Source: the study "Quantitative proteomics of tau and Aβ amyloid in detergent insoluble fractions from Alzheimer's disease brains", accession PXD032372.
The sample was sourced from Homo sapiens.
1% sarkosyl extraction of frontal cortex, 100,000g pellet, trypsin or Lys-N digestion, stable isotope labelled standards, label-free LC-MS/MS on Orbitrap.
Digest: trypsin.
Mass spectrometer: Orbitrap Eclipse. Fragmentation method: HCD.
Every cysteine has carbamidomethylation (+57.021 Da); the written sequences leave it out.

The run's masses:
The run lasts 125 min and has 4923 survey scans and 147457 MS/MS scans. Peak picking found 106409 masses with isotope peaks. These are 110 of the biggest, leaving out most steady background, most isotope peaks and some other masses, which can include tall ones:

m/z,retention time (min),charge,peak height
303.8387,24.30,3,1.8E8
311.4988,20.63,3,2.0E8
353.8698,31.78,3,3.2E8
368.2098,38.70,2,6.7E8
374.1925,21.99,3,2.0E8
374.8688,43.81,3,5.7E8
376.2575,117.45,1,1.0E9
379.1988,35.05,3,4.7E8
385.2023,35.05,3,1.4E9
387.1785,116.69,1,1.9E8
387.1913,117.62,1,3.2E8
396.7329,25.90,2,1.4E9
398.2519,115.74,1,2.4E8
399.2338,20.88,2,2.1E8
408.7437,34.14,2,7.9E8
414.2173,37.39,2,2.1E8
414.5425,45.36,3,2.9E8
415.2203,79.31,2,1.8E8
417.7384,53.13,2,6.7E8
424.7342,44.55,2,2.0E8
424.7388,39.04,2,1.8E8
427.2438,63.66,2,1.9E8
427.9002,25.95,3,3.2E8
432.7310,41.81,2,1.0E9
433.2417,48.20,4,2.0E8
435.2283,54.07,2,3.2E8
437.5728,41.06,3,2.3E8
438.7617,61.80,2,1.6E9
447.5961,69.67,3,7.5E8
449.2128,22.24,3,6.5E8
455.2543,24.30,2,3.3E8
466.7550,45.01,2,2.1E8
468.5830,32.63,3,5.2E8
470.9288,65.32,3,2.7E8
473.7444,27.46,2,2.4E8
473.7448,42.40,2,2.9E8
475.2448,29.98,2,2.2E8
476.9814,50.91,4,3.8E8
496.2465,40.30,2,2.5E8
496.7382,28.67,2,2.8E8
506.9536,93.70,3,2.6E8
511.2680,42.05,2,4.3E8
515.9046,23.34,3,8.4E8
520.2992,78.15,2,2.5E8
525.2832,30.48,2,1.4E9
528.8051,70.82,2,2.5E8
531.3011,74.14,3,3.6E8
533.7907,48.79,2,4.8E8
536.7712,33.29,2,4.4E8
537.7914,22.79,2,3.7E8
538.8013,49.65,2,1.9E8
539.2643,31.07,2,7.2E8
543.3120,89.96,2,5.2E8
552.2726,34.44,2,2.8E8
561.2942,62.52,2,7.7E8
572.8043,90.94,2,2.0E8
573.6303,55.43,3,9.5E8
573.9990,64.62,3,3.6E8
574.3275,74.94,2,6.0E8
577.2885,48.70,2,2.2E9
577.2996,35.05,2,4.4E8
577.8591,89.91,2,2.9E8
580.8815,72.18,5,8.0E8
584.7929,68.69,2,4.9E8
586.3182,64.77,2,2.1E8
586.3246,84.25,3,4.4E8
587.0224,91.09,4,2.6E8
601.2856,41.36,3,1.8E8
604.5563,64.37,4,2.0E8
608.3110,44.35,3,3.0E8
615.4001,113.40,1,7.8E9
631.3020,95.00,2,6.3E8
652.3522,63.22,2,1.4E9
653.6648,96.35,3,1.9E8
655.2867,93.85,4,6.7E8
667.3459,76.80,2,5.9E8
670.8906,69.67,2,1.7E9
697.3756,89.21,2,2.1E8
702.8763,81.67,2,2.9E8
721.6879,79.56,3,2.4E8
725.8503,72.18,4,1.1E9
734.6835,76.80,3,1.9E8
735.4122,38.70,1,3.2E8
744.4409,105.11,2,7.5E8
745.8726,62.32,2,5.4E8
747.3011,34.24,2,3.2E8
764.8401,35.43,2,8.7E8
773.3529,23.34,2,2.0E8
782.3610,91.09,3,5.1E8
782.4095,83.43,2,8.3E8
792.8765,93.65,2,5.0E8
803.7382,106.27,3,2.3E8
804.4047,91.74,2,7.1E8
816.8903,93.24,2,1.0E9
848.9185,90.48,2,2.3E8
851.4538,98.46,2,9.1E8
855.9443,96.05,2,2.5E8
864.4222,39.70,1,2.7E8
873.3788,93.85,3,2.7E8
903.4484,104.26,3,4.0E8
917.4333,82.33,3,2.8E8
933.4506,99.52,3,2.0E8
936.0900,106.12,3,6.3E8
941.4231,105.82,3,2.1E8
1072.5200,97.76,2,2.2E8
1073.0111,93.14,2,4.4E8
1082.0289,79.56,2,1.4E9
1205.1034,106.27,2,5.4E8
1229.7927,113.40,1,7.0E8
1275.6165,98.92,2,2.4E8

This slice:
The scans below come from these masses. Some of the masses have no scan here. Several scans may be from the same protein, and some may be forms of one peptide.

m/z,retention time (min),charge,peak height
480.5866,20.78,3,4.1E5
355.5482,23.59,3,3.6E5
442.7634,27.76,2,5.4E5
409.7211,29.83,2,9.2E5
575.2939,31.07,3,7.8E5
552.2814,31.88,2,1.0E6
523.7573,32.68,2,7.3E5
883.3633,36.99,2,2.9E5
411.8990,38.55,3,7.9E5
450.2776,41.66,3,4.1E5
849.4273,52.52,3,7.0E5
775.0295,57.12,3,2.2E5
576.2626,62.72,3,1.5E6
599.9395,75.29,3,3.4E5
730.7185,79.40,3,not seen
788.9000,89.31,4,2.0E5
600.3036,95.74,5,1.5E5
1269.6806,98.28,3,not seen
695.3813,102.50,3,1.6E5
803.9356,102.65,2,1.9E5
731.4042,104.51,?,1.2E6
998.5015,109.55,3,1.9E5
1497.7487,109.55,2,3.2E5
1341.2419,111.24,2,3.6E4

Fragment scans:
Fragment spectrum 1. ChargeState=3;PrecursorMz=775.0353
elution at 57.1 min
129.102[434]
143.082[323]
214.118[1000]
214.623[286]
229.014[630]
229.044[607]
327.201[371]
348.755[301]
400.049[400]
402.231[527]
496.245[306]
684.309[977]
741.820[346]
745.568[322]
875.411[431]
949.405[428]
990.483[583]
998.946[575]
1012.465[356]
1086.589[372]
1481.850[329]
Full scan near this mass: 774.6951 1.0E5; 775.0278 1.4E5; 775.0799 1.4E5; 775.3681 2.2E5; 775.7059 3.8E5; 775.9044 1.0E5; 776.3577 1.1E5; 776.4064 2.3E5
Sequences that fit: {"AAALVDEGLDPEEHTADGEPSAK with an M+1 precursor": 0.90}
Fragment matches:
b3 214.118
y13^2 684.309
y4 402.231
y1-H2O 129.102
y9 875.411
b4 327.201
y10 1012.465
y14^2 741.820
b2 143.082

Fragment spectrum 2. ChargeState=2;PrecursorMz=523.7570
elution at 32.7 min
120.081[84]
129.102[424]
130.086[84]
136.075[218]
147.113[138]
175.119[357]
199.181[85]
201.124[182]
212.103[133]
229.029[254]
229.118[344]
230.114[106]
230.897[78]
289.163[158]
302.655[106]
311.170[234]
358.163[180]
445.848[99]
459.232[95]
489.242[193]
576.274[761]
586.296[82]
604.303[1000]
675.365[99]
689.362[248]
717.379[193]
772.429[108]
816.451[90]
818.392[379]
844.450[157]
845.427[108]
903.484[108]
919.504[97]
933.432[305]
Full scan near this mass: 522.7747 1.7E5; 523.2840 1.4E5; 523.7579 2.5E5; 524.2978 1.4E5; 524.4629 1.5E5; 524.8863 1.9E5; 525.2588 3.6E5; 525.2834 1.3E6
Sequences that fit: {"LDELSAENR": 0.99}
Fragment matches:
y5 576.274
y7 818.392
y1 175.119
b2 229.118
y8 933.432
y6 689.362
y4 489.242
a2 201.124
b3 358.163
y2 289.163

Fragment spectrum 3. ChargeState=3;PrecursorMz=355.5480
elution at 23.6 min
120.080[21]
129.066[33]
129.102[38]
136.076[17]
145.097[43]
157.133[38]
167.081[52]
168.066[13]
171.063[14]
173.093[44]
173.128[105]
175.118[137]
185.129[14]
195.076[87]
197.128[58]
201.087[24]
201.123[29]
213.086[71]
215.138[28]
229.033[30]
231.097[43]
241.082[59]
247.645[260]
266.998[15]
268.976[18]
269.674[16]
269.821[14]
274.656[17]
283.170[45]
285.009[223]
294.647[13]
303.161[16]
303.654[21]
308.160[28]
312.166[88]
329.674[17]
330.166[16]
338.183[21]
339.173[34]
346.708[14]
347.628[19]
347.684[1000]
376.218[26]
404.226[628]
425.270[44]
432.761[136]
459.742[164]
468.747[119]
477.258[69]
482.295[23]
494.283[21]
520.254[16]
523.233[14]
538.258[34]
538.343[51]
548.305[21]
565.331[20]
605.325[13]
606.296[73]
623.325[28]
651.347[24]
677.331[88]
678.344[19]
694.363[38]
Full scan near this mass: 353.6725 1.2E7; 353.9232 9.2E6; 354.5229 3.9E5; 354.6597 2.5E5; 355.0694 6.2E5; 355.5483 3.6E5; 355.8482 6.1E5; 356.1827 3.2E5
Sequences that fit: {"TVLSVPHRR": 0.90}
Fragment matches:
y1 175.118
y7^2 432.761
a2 173.128
y4^2 283.170
b2 201.123
y6^2 376.218
y8^2 482.295
y4-NH3 548.305
y4 565.331
y4-NH3^2 274.656

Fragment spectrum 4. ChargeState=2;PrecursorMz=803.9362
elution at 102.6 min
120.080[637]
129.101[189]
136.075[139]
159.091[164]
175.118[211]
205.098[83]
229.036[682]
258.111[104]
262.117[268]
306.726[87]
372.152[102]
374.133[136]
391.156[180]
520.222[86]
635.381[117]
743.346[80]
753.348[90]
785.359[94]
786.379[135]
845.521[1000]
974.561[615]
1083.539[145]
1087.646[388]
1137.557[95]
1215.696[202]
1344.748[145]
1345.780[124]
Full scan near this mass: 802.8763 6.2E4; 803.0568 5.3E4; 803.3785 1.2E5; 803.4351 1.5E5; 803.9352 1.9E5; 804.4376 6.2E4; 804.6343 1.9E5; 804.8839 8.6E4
Sequences that fit: {"FNEQIEPIYALLR with an M+1 precursor": 0.90}
Fragment matches:
y7 845.521
imm(F) 120.080
y8 974.561
y9 1087.646
b2 262.117
y1 175.118
y10 1215.696
b3 391.156
y11 1344.748
imm(Y) 136.075
b3-NH3 374.133
y5 635.381
internal NEQ 372.152

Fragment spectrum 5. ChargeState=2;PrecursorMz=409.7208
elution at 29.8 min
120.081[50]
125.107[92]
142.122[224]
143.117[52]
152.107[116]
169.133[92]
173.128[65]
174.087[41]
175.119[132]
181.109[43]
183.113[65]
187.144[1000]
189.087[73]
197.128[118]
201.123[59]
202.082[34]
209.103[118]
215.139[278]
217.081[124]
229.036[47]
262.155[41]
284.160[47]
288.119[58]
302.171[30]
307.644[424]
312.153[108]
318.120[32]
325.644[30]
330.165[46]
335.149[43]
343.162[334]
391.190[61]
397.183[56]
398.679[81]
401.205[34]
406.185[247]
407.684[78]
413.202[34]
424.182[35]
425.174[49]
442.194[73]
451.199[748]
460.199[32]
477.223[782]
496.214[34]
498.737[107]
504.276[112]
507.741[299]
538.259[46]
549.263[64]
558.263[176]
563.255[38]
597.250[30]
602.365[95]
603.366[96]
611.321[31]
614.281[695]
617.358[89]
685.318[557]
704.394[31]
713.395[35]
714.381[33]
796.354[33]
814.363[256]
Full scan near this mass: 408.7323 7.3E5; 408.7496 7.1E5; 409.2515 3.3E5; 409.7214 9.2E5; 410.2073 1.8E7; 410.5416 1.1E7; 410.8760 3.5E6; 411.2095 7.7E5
Sequences that fit: {"NSLLESR": 0.90}
Fragment matches:
y1 175.119
y4 504.276
y5 617.358
y3 391.190
a2 174.087
y2 262.155
b2 202.082
parent-NH3^2 401.205
y6 704.394
Apparently also in the isolation window: LTLSEAHAACR (3+, m/z 410.21): b2 215.139, y2 335.149, y3 406.185, y4 477.223, y5 614.281, y6 685.318, y7 814.363

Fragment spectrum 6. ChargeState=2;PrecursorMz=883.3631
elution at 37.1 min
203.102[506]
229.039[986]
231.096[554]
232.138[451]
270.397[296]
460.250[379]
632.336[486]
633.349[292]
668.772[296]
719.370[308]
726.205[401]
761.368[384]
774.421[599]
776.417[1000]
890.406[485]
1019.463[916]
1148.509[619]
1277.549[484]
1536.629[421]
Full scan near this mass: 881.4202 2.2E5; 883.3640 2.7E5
Sequences that fit: {"TEEEEEEEETAEVGR": 0.99}
Fragment matches:
y9 1019.463
y10 1148.509
b2 231.096
a2 203.102
y6 632.336
y8 890.406
y11 1277.549
y2 232.138
y7 761.368
y4 460.250

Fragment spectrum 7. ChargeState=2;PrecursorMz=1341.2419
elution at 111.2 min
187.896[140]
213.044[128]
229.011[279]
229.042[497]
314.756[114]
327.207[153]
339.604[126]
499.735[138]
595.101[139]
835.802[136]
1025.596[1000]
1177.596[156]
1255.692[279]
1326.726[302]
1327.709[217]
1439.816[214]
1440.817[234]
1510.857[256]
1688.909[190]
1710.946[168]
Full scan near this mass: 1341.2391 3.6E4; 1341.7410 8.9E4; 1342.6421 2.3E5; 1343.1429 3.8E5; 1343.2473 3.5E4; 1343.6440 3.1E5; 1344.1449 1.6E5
Sequences that fit: {"VNLIMDTLASLALATEPPTESLLLR": 0.90}
Fragment matches:
y9 1025.596
y12 1326.726
y11 1255.692
y14 1510.857
y13 13C 1440.817
y13 1439.816
y16 1710.946
b3 327.207

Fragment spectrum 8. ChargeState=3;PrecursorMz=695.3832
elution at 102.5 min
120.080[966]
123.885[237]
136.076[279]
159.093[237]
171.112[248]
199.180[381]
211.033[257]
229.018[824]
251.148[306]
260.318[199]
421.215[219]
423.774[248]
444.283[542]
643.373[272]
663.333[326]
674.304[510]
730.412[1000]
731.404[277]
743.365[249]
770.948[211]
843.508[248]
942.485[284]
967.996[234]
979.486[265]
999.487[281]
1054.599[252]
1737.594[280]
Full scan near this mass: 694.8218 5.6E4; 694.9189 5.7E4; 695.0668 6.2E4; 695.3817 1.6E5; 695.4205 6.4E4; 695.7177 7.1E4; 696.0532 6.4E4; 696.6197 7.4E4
Sequences that fit: {"LGFDTLHGLVSTLSAQPSLK": 0.90}
Fragment matches:
y7 730.412
imm(F) 120.080
y4 444.283
y6 643.373
b2 171.112
y8 843.508
b8^2 421.215

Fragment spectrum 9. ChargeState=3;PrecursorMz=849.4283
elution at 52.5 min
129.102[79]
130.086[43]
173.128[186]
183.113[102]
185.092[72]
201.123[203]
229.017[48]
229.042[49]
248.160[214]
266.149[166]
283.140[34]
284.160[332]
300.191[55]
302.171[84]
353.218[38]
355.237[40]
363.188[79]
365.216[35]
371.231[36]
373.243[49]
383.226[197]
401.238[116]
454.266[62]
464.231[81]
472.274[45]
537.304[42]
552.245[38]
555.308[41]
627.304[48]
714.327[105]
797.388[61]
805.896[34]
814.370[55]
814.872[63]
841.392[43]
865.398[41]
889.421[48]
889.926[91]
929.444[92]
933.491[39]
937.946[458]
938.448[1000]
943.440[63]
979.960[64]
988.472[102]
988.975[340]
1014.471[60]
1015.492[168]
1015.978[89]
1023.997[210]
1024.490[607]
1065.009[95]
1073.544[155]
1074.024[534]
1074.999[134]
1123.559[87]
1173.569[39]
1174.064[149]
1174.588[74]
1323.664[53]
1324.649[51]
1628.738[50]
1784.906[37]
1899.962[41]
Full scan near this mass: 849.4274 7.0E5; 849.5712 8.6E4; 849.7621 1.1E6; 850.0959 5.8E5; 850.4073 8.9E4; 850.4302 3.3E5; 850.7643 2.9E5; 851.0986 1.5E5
Sequences that fit: {"VTTVVATPGQGPDRPQEVSYTDTK": 0.99}
Fragment matches:
y17^2 13C 938.448
y17^2 937.946
b3-H2O 284.160
y2 248.160
y19^2 1023.997
b2 201.123
b4-H2O 383.226
a2 173.128
y19-NH3^2 1015.492
y20^2 1073.544
b4 401.238
y6 714.327
y18^2 988.472
b2-H2O 183.113
y20-NH3^2 1065.009
y17-NH3^2 929.444
y16^2 13C 889.926
b3 302.171
y4 464.231
y1-H2O 129.102
y3 363.188
y18-NH3^2 979.960
internal TVV 300.191
y11 1323.664
a4 373.243
y16^2 889.421
y5 627.304
y1-NH3 130.086
y22^2 1173.569
internal PGQGPD 552.245
internal TVVA 371.231
internal PGQ 283.140

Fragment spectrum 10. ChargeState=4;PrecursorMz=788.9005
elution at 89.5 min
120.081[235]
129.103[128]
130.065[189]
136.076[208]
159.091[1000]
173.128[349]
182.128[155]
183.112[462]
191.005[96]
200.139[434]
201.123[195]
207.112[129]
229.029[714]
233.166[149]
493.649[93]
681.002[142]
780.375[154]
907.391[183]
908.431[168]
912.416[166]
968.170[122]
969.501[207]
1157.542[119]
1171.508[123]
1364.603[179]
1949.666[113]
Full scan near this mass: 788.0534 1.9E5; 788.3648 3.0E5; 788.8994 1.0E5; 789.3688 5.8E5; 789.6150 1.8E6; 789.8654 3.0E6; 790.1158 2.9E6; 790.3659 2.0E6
Sequences that fit: unassigned

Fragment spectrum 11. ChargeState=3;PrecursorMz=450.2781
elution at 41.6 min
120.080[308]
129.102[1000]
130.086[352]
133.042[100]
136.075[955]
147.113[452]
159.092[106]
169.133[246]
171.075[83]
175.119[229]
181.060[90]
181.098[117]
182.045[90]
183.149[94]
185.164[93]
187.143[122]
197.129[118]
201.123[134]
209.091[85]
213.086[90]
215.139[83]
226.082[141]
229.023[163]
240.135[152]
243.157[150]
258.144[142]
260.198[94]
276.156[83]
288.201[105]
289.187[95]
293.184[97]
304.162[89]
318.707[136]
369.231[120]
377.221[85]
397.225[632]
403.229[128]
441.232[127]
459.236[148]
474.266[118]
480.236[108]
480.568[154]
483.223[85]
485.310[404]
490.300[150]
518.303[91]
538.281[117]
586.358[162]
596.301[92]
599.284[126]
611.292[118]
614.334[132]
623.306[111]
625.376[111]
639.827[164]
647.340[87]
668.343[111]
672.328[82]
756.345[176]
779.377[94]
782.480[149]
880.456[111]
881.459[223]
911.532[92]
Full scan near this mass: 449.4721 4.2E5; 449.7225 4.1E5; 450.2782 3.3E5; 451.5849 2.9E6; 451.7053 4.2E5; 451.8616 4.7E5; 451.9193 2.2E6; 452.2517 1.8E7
Sequences that fit: {"VPLKEPVTPVAAK": 0.99}
Fragment matches:
y1-H2O 129.102
y1 147.113
y5 485.310
y1-NH3 130.086
a2 169.133
y6 586.358
y5^2 243.157
y8 782.480
y2-NH3 201.123
b2 197.129
y12^2 625.376
y3 289.187
y9 911.532

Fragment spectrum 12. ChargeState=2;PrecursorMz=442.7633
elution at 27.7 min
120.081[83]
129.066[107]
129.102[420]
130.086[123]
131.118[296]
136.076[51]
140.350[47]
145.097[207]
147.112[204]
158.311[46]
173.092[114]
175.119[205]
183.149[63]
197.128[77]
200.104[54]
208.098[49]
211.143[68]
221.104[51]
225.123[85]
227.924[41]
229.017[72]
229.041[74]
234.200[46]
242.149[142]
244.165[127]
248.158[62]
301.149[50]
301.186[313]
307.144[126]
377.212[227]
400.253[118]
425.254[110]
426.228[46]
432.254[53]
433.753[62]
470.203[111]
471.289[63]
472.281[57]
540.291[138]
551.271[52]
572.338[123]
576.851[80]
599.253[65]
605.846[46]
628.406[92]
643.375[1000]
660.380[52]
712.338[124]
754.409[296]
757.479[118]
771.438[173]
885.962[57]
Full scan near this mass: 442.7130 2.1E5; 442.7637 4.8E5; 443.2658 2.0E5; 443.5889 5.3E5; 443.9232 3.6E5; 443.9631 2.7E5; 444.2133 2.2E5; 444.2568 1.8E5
Sequences that fit: {"LQATAVGPK": 0.99}
Fragment matches:
y7 643.375
y1-H2O 129.102
y3 301.186
y8-NH3 754.409
y8-H2O^2 377.212
internal AT-CO 145.097
y1 147.112
y8 771.438
b2 242.149
y2 244.165
y1-NH3 130.086
y6 572.338
y4 400.253
internal AT 173.092
b2-NH3 225.123
y5 471.289
parent-H2O^2 433.753
internal QAT 301.149

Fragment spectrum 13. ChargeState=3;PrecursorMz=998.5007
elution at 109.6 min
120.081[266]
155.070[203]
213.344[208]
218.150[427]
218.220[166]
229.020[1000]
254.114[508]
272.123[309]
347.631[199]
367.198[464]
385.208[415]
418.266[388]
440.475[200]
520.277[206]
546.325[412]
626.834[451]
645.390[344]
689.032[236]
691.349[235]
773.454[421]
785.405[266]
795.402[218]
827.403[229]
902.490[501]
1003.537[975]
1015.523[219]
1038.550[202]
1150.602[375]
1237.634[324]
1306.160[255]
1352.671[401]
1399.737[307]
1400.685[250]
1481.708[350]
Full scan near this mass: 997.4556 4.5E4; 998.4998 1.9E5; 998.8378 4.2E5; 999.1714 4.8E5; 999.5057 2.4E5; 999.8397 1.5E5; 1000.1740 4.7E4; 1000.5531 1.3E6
Sequences that fit: {"SPSLPPTFAGTLTELEDSFTEQVQSLAK": 0.99}
Fragment matches:
y9 1003.537
b3-H2O 254.114
y8 902.490
b4-H2O 367.198
y2 218.150
y7 773.454
b4 385.208
y5 546.325
y12 1352.671
y4 418.266
y10 1150.602
y13 1481.708
y6 645.390
y11 1237.634
b3 272.123
imm(F) 120.081

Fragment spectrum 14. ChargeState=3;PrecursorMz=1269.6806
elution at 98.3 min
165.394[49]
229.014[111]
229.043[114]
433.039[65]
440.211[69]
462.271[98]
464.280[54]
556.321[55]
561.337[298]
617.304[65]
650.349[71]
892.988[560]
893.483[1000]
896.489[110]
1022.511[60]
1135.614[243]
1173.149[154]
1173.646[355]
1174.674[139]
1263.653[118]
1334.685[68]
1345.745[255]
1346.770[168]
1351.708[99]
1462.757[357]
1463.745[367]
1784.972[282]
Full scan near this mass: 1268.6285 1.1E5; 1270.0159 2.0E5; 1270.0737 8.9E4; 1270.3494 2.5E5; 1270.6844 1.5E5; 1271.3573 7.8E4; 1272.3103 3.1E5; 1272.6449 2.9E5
Sequences that fit: {"SLWEHQQLLQAQPPPGLVPPSSAPLPAAPATAPAAAAR": 0.60, "anything else": 0.40}
Fragment matches:
y20^2 13C 893.483
y20^2 892.988
b12 1462.757
y26^2 13C 1173.646
internal PPPGLV 561.337
y20 1784.972
y15 1345.745
y13 1135.614
y26^2 1173.149
b10 1263.653
y10 896.489
internal PPPGL 462.271
b11 1334.685
b8 1022.511
y6 556.321

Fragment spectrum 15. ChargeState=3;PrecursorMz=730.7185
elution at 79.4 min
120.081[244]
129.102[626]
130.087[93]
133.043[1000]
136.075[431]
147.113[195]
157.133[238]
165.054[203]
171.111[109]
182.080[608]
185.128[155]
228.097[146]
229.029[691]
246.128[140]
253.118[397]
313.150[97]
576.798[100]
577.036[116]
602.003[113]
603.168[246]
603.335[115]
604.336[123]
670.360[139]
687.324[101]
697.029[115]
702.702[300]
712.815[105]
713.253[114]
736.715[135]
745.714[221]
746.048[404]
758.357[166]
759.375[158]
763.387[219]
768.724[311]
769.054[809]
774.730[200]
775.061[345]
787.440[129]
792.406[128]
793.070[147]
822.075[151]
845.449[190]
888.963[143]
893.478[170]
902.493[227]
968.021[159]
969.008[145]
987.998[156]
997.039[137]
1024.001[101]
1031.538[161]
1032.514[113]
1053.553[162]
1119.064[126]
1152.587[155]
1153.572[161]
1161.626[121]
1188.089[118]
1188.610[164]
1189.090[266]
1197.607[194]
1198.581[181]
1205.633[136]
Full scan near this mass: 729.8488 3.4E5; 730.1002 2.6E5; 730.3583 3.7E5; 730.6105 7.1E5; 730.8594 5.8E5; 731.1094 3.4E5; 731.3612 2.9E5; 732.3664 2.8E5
Sequences that fit: no reliable match

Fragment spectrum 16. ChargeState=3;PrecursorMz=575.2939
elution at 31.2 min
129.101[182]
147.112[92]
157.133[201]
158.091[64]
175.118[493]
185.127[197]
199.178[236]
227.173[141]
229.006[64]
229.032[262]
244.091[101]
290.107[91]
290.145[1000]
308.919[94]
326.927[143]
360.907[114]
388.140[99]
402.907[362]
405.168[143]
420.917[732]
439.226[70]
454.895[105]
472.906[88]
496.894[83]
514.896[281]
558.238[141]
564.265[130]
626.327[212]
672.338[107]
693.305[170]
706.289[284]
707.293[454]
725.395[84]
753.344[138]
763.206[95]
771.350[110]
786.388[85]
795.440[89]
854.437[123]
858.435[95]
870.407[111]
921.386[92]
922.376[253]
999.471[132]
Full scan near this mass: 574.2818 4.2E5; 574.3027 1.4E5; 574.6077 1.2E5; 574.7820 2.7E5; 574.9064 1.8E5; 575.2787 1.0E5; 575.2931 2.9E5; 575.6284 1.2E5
Sequences that fit: {"ERPAESTVEVSIHNR": 0.90}
Fragment matches:
y1 175.118
y5 626.327
b7-H2O 753.344
b9 999.471
y7 854.437
b8 870.407
b7 771.350
y6 725.395
y1-NH3 158.091

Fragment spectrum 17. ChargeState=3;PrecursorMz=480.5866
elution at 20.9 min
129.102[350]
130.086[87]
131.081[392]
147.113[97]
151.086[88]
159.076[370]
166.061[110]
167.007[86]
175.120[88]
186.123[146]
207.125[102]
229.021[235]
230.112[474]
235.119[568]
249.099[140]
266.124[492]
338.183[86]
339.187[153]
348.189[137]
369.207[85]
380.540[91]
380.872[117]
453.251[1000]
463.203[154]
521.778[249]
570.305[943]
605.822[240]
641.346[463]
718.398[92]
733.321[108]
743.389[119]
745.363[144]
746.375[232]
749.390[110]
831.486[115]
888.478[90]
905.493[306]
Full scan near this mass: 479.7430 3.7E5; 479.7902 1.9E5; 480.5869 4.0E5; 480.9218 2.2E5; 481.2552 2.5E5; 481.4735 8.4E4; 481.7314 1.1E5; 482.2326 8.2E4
Sequences that fit: {"SAAAPHPAPDRPPR": 0.99}
Fragment matches:
y8^2 453.251
y10^2 570.305
internal PH 235.119
b3 230.112
y12^2 641.346
a2 131.081
b2 159.076
y8 905.493
y9^2 521.778
y11^2 605.822
internal PH-CO 207.125
y1 175.120
y6^2 369.207

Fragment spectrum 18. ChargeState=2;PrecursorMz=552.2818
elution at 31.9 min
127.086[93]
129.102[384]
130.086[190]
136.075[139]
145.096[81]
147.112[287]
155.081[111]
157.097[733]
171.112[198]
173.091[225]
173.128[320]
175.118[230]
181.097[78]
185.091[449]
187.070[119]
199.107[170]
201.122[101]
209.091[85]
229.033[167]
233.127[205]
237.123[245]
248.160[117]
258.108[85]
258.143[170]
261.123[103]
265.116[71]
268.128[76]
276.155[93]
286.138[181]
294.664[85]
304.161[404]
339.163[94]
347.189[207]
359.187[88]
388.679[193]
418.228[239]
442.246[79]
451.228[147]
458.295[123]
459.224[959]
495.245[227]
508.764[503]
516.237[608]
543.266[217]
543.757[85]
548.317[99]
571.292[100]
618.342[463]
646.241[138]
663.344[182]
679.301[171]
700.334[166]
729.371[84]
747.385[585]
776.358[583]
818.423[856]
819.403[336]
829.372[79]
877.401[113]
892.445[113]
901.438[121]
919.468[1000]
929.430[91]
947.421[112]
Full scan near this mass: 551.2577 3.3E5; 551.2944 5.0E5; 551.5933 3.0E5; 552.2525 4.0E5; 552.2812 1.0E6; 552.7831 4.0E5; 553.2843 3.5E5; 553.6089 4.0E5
Sequences that fit: {"SPTAESLAAEK": 0.99}
Fragment matches:
y9 919.468
y8 818.423
a2 157.097
y7 747.385
y10^2 508.764
y6 618.342
b2 185.091
y1-H2O 129.102
internal SL-CO 173.128
y1 147.112
y4 418.228
internal TA 173.091
y3 347.189
internal PT-CO 171.112
y1-NH3 130.086
b3 286.138
a3 258.143
internal PT 199.107
y9-H2O^2 451.228
internal TA-H2O 155.081
internal SL 201.122
b4-H2O 339.163
y2 276.155
y7-H2O 729.371
internal TA-CO 145.096
internal PT-H2O 181.097
b3-H2O 268.128

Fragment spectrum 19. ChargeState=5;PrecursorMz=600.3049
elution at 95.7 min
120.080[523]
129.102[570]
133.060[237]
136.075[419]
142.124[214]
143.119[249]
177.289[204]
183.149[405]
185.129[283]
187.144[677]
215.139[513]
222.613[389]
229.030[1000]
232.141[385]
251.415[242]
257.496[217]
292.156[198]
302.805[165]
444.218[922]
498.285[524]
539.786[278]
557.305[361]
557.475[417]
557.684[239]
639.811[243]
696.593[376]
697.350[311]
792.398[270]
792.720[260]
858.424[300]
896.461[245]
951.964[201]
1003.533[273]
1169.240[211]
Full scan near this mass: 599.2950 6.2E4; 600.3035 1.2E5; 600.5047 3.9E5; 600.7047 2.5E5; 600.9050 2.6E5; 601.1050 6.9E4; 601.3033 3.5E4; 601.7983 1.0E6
Sequences that fit: {"LTPLEACAHSFFDELRDPNVKLPN(+0.98)GR": 0.60, "anything else": 0.40}
Fragment matches:
y4 444.218
a2 187.144
y9^2 498.285
imm(F) 120.080
b2 215.139
y24^5 557.475
y4^2 222.613
y2 232.141
y5 557.305

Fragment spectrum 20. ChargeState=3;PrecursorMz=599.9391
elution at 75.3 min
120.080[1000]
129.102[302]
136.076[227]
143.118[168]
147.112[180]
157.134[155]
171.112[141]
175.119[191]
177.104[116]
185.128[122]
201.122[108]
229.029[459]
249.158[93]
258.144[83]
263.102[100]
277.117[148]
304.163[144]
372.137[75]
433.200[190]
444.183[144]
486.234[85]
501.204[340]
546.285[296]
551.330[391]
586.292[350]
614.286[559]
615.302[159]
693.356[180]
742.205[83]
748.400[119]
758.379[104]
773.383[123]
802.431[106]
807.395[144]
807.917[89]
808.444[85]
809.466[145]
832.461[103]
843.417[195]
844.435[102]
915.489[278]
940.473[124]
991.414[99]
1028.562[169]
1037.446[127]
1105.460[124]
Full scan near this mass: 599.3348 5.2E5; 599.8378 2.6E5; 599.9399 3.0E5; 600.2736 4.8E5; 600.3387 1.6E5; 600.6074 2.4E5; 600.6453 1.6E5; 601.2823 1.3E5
Sequences that fit: {"RGDDGIFDDNFIEER": 0.99}
Fragment matches:
imm(F) 120.080
b6 614.286
a6 586.292
b5 501.204
y4 546.285
y1 175.119
y3 433.200
y5 693.356
internal GI-CO 143.118
y6 807.395
b4 444.183
y2 304.163
internal GI 171.112
y8 1037.446
b10 1105.460
internal FD 263.102
b9 991.414

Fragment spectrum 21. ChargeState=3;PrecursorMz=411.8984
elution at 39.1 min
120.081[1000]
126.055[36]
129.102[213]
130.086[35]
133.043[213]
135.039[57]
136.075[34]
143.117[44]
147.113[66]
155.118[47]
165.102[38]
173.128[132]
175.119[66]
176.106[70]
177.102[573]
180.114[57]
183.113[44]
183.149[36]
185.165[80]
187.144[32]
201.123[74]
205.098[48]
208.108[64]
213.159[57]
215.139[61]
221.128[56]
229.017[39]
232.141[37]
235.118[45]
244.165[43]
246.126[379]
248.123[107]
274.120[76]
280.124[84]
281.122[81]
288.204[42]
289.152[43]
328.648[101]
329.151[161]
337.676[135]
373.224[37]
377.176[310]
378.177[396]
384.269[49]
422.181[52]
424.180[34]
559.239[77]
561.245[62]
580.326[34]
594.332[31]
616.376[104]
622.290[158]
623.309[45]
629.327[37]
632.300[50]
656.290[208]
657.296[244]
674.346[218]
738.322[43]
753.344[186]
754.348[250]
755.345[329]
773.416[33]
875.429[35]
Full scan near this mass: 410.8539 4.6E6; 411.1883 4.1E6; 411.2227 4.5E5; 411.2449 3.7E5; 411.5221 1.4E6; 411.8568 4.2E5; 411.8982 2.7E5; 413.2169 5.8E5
Sequences that fit: {"FTLVVPHQHR": 0.90}
Fragment matches:
imm(F) 120.081
y5 674.346
y5^2 337.676
y1 175.119
a2 221.128
y4^2 289.152
y6 773.416
Apparently also in the isolation window: GFCLPPHCSR (3+, m/z 410.85): b2 205.098, y3 422.181, y4 559.239, y5 656.290, y6 753.344

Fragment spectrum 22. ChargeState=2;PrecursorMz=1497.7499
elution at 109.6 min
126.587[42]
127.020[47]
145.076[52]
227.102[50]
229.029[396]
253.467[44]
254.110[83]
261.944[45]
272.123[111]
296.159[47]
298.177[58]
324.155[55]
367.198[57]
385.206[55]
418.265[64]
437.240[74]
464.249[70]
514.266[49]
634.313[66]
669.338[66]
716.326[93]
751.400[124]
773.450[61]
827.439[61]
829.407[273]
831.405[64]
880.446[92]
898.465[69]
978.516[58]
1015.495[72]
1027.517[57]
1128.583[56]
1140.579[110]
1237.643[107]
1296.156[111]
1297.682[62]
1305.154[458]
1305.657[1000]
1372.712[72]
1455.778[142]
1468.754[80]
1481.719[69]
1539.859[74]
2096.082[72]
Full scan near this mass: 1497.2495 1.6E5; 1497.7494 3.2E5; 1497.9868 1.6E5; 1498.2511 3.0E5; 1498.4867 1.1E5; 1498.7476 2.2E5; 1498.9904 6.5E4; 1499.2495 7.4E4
Sequences that fit: {"SPSLPPTFAGTLTELEDSFTEQVQSLAK with an M+1 precursor": 0.90}
Fragment matches:
y24^2 13C 1305.657
y24^2 1305.154
y24-H2O^2 1296.156
b3 272.123
y11 1237.643
b9-H2O 880.446
b3-H2O 254.110
b5-H2O 464.249
b9 898.465
y13 1481.719
y4 418.265
y7 773.450
b8 827.439
internal PSL 298.177
b4-H2O 367.198
b4 385.206
internal PPTFA 514.266
internal PPT 296.159

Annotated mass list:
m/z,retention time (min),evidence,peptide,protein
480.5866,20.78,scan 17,SAAAPHPAPDRPPR,IQSEC3
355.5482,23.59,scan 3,TVLSVPHRR,IQSEC3
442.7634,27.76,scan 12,LQATAVGPK,APBB1
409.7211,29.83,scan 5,NSLLESR,IQSEC3
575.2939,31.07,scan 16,ERPAESTVEVSIHNR,IQSEC3
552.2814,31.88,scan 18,SPTAESLAAEK,IQSEC3
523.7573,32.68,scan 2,LDELSAENR,IQSEC3
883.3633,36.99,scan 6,TEEEEEEEETAEVGR,IQSEC3
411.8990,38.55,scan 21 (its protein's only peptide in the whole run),FTLVVPHQHR,CRHBP (rests on one peptide)
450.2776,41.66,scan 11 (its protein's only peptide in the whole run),VPLKEPVTPVAAK,TSHZ3 (rests on one peptide)
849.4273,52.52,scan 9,VTTVVATPGQGPDRPQEVSYTDTK,GSK3B
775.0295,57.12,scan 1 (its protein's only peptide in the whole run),AAALVDEGLDPEEHTADGEPSAK with an M+1 precursor,TSHZ3 (rests on one peptide)
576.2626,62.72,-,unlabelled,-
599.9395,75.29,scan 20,RGDDGIFDDNFIEER,SNX3
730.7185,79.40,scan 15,unlabelled,-
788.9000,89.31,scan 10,unlabelled,-
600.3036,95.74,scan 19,LTPLEACAHSFFDELRDPNVKLPN(+0.98)GR (uncertain),"GSK3B, if the peptide is right"
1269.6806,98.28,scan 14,SLWEHQQLLQAQPPPGLVPPSSAPLPAAPATAPAAAAR (uncertain),"IQSEC3, if the peptide is right"
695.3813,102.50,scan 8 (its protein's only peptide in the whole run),LGFDTLHGLVSTLSAQPSLK,MLXIPL (rests on one peptide)
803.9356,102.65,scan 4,FNEQIEPIYALLR with an M+1 precursor,-
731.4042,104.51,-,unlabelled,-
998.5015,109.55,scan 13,SPSLPPTFAGTLTELEDSFTEQVQSLAK,IQSEC3
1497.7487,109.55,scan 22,SPSLPPTFAGTLTELEDSFTEQVQSLAK with an M+1 precursor,IQSEC3
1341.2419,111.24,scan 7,VNLIMDTLASLALATEPPTESLLLR,ATP2B1

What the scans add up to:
- Scans 1 and 11: 2 peptides of Teashirt homolog 3 (TSHZ3, Q63HK5). These scans cover residues 22-44 and 303-315 of its 1081 residues.
- Scans 2, 3, 5, 6, 13, 16, 17, 18 and 22: 8 peptides of IQ motif and SEC7 domain-containing protein 3 (IQSEC3, Q9UPP2). These scans cover residues 43-51, 101-114, 340-346, 358-368, 384-411, 571-585, 861-869 and 1030-1044 of its 1182 residues. Scan 14 may belong here too.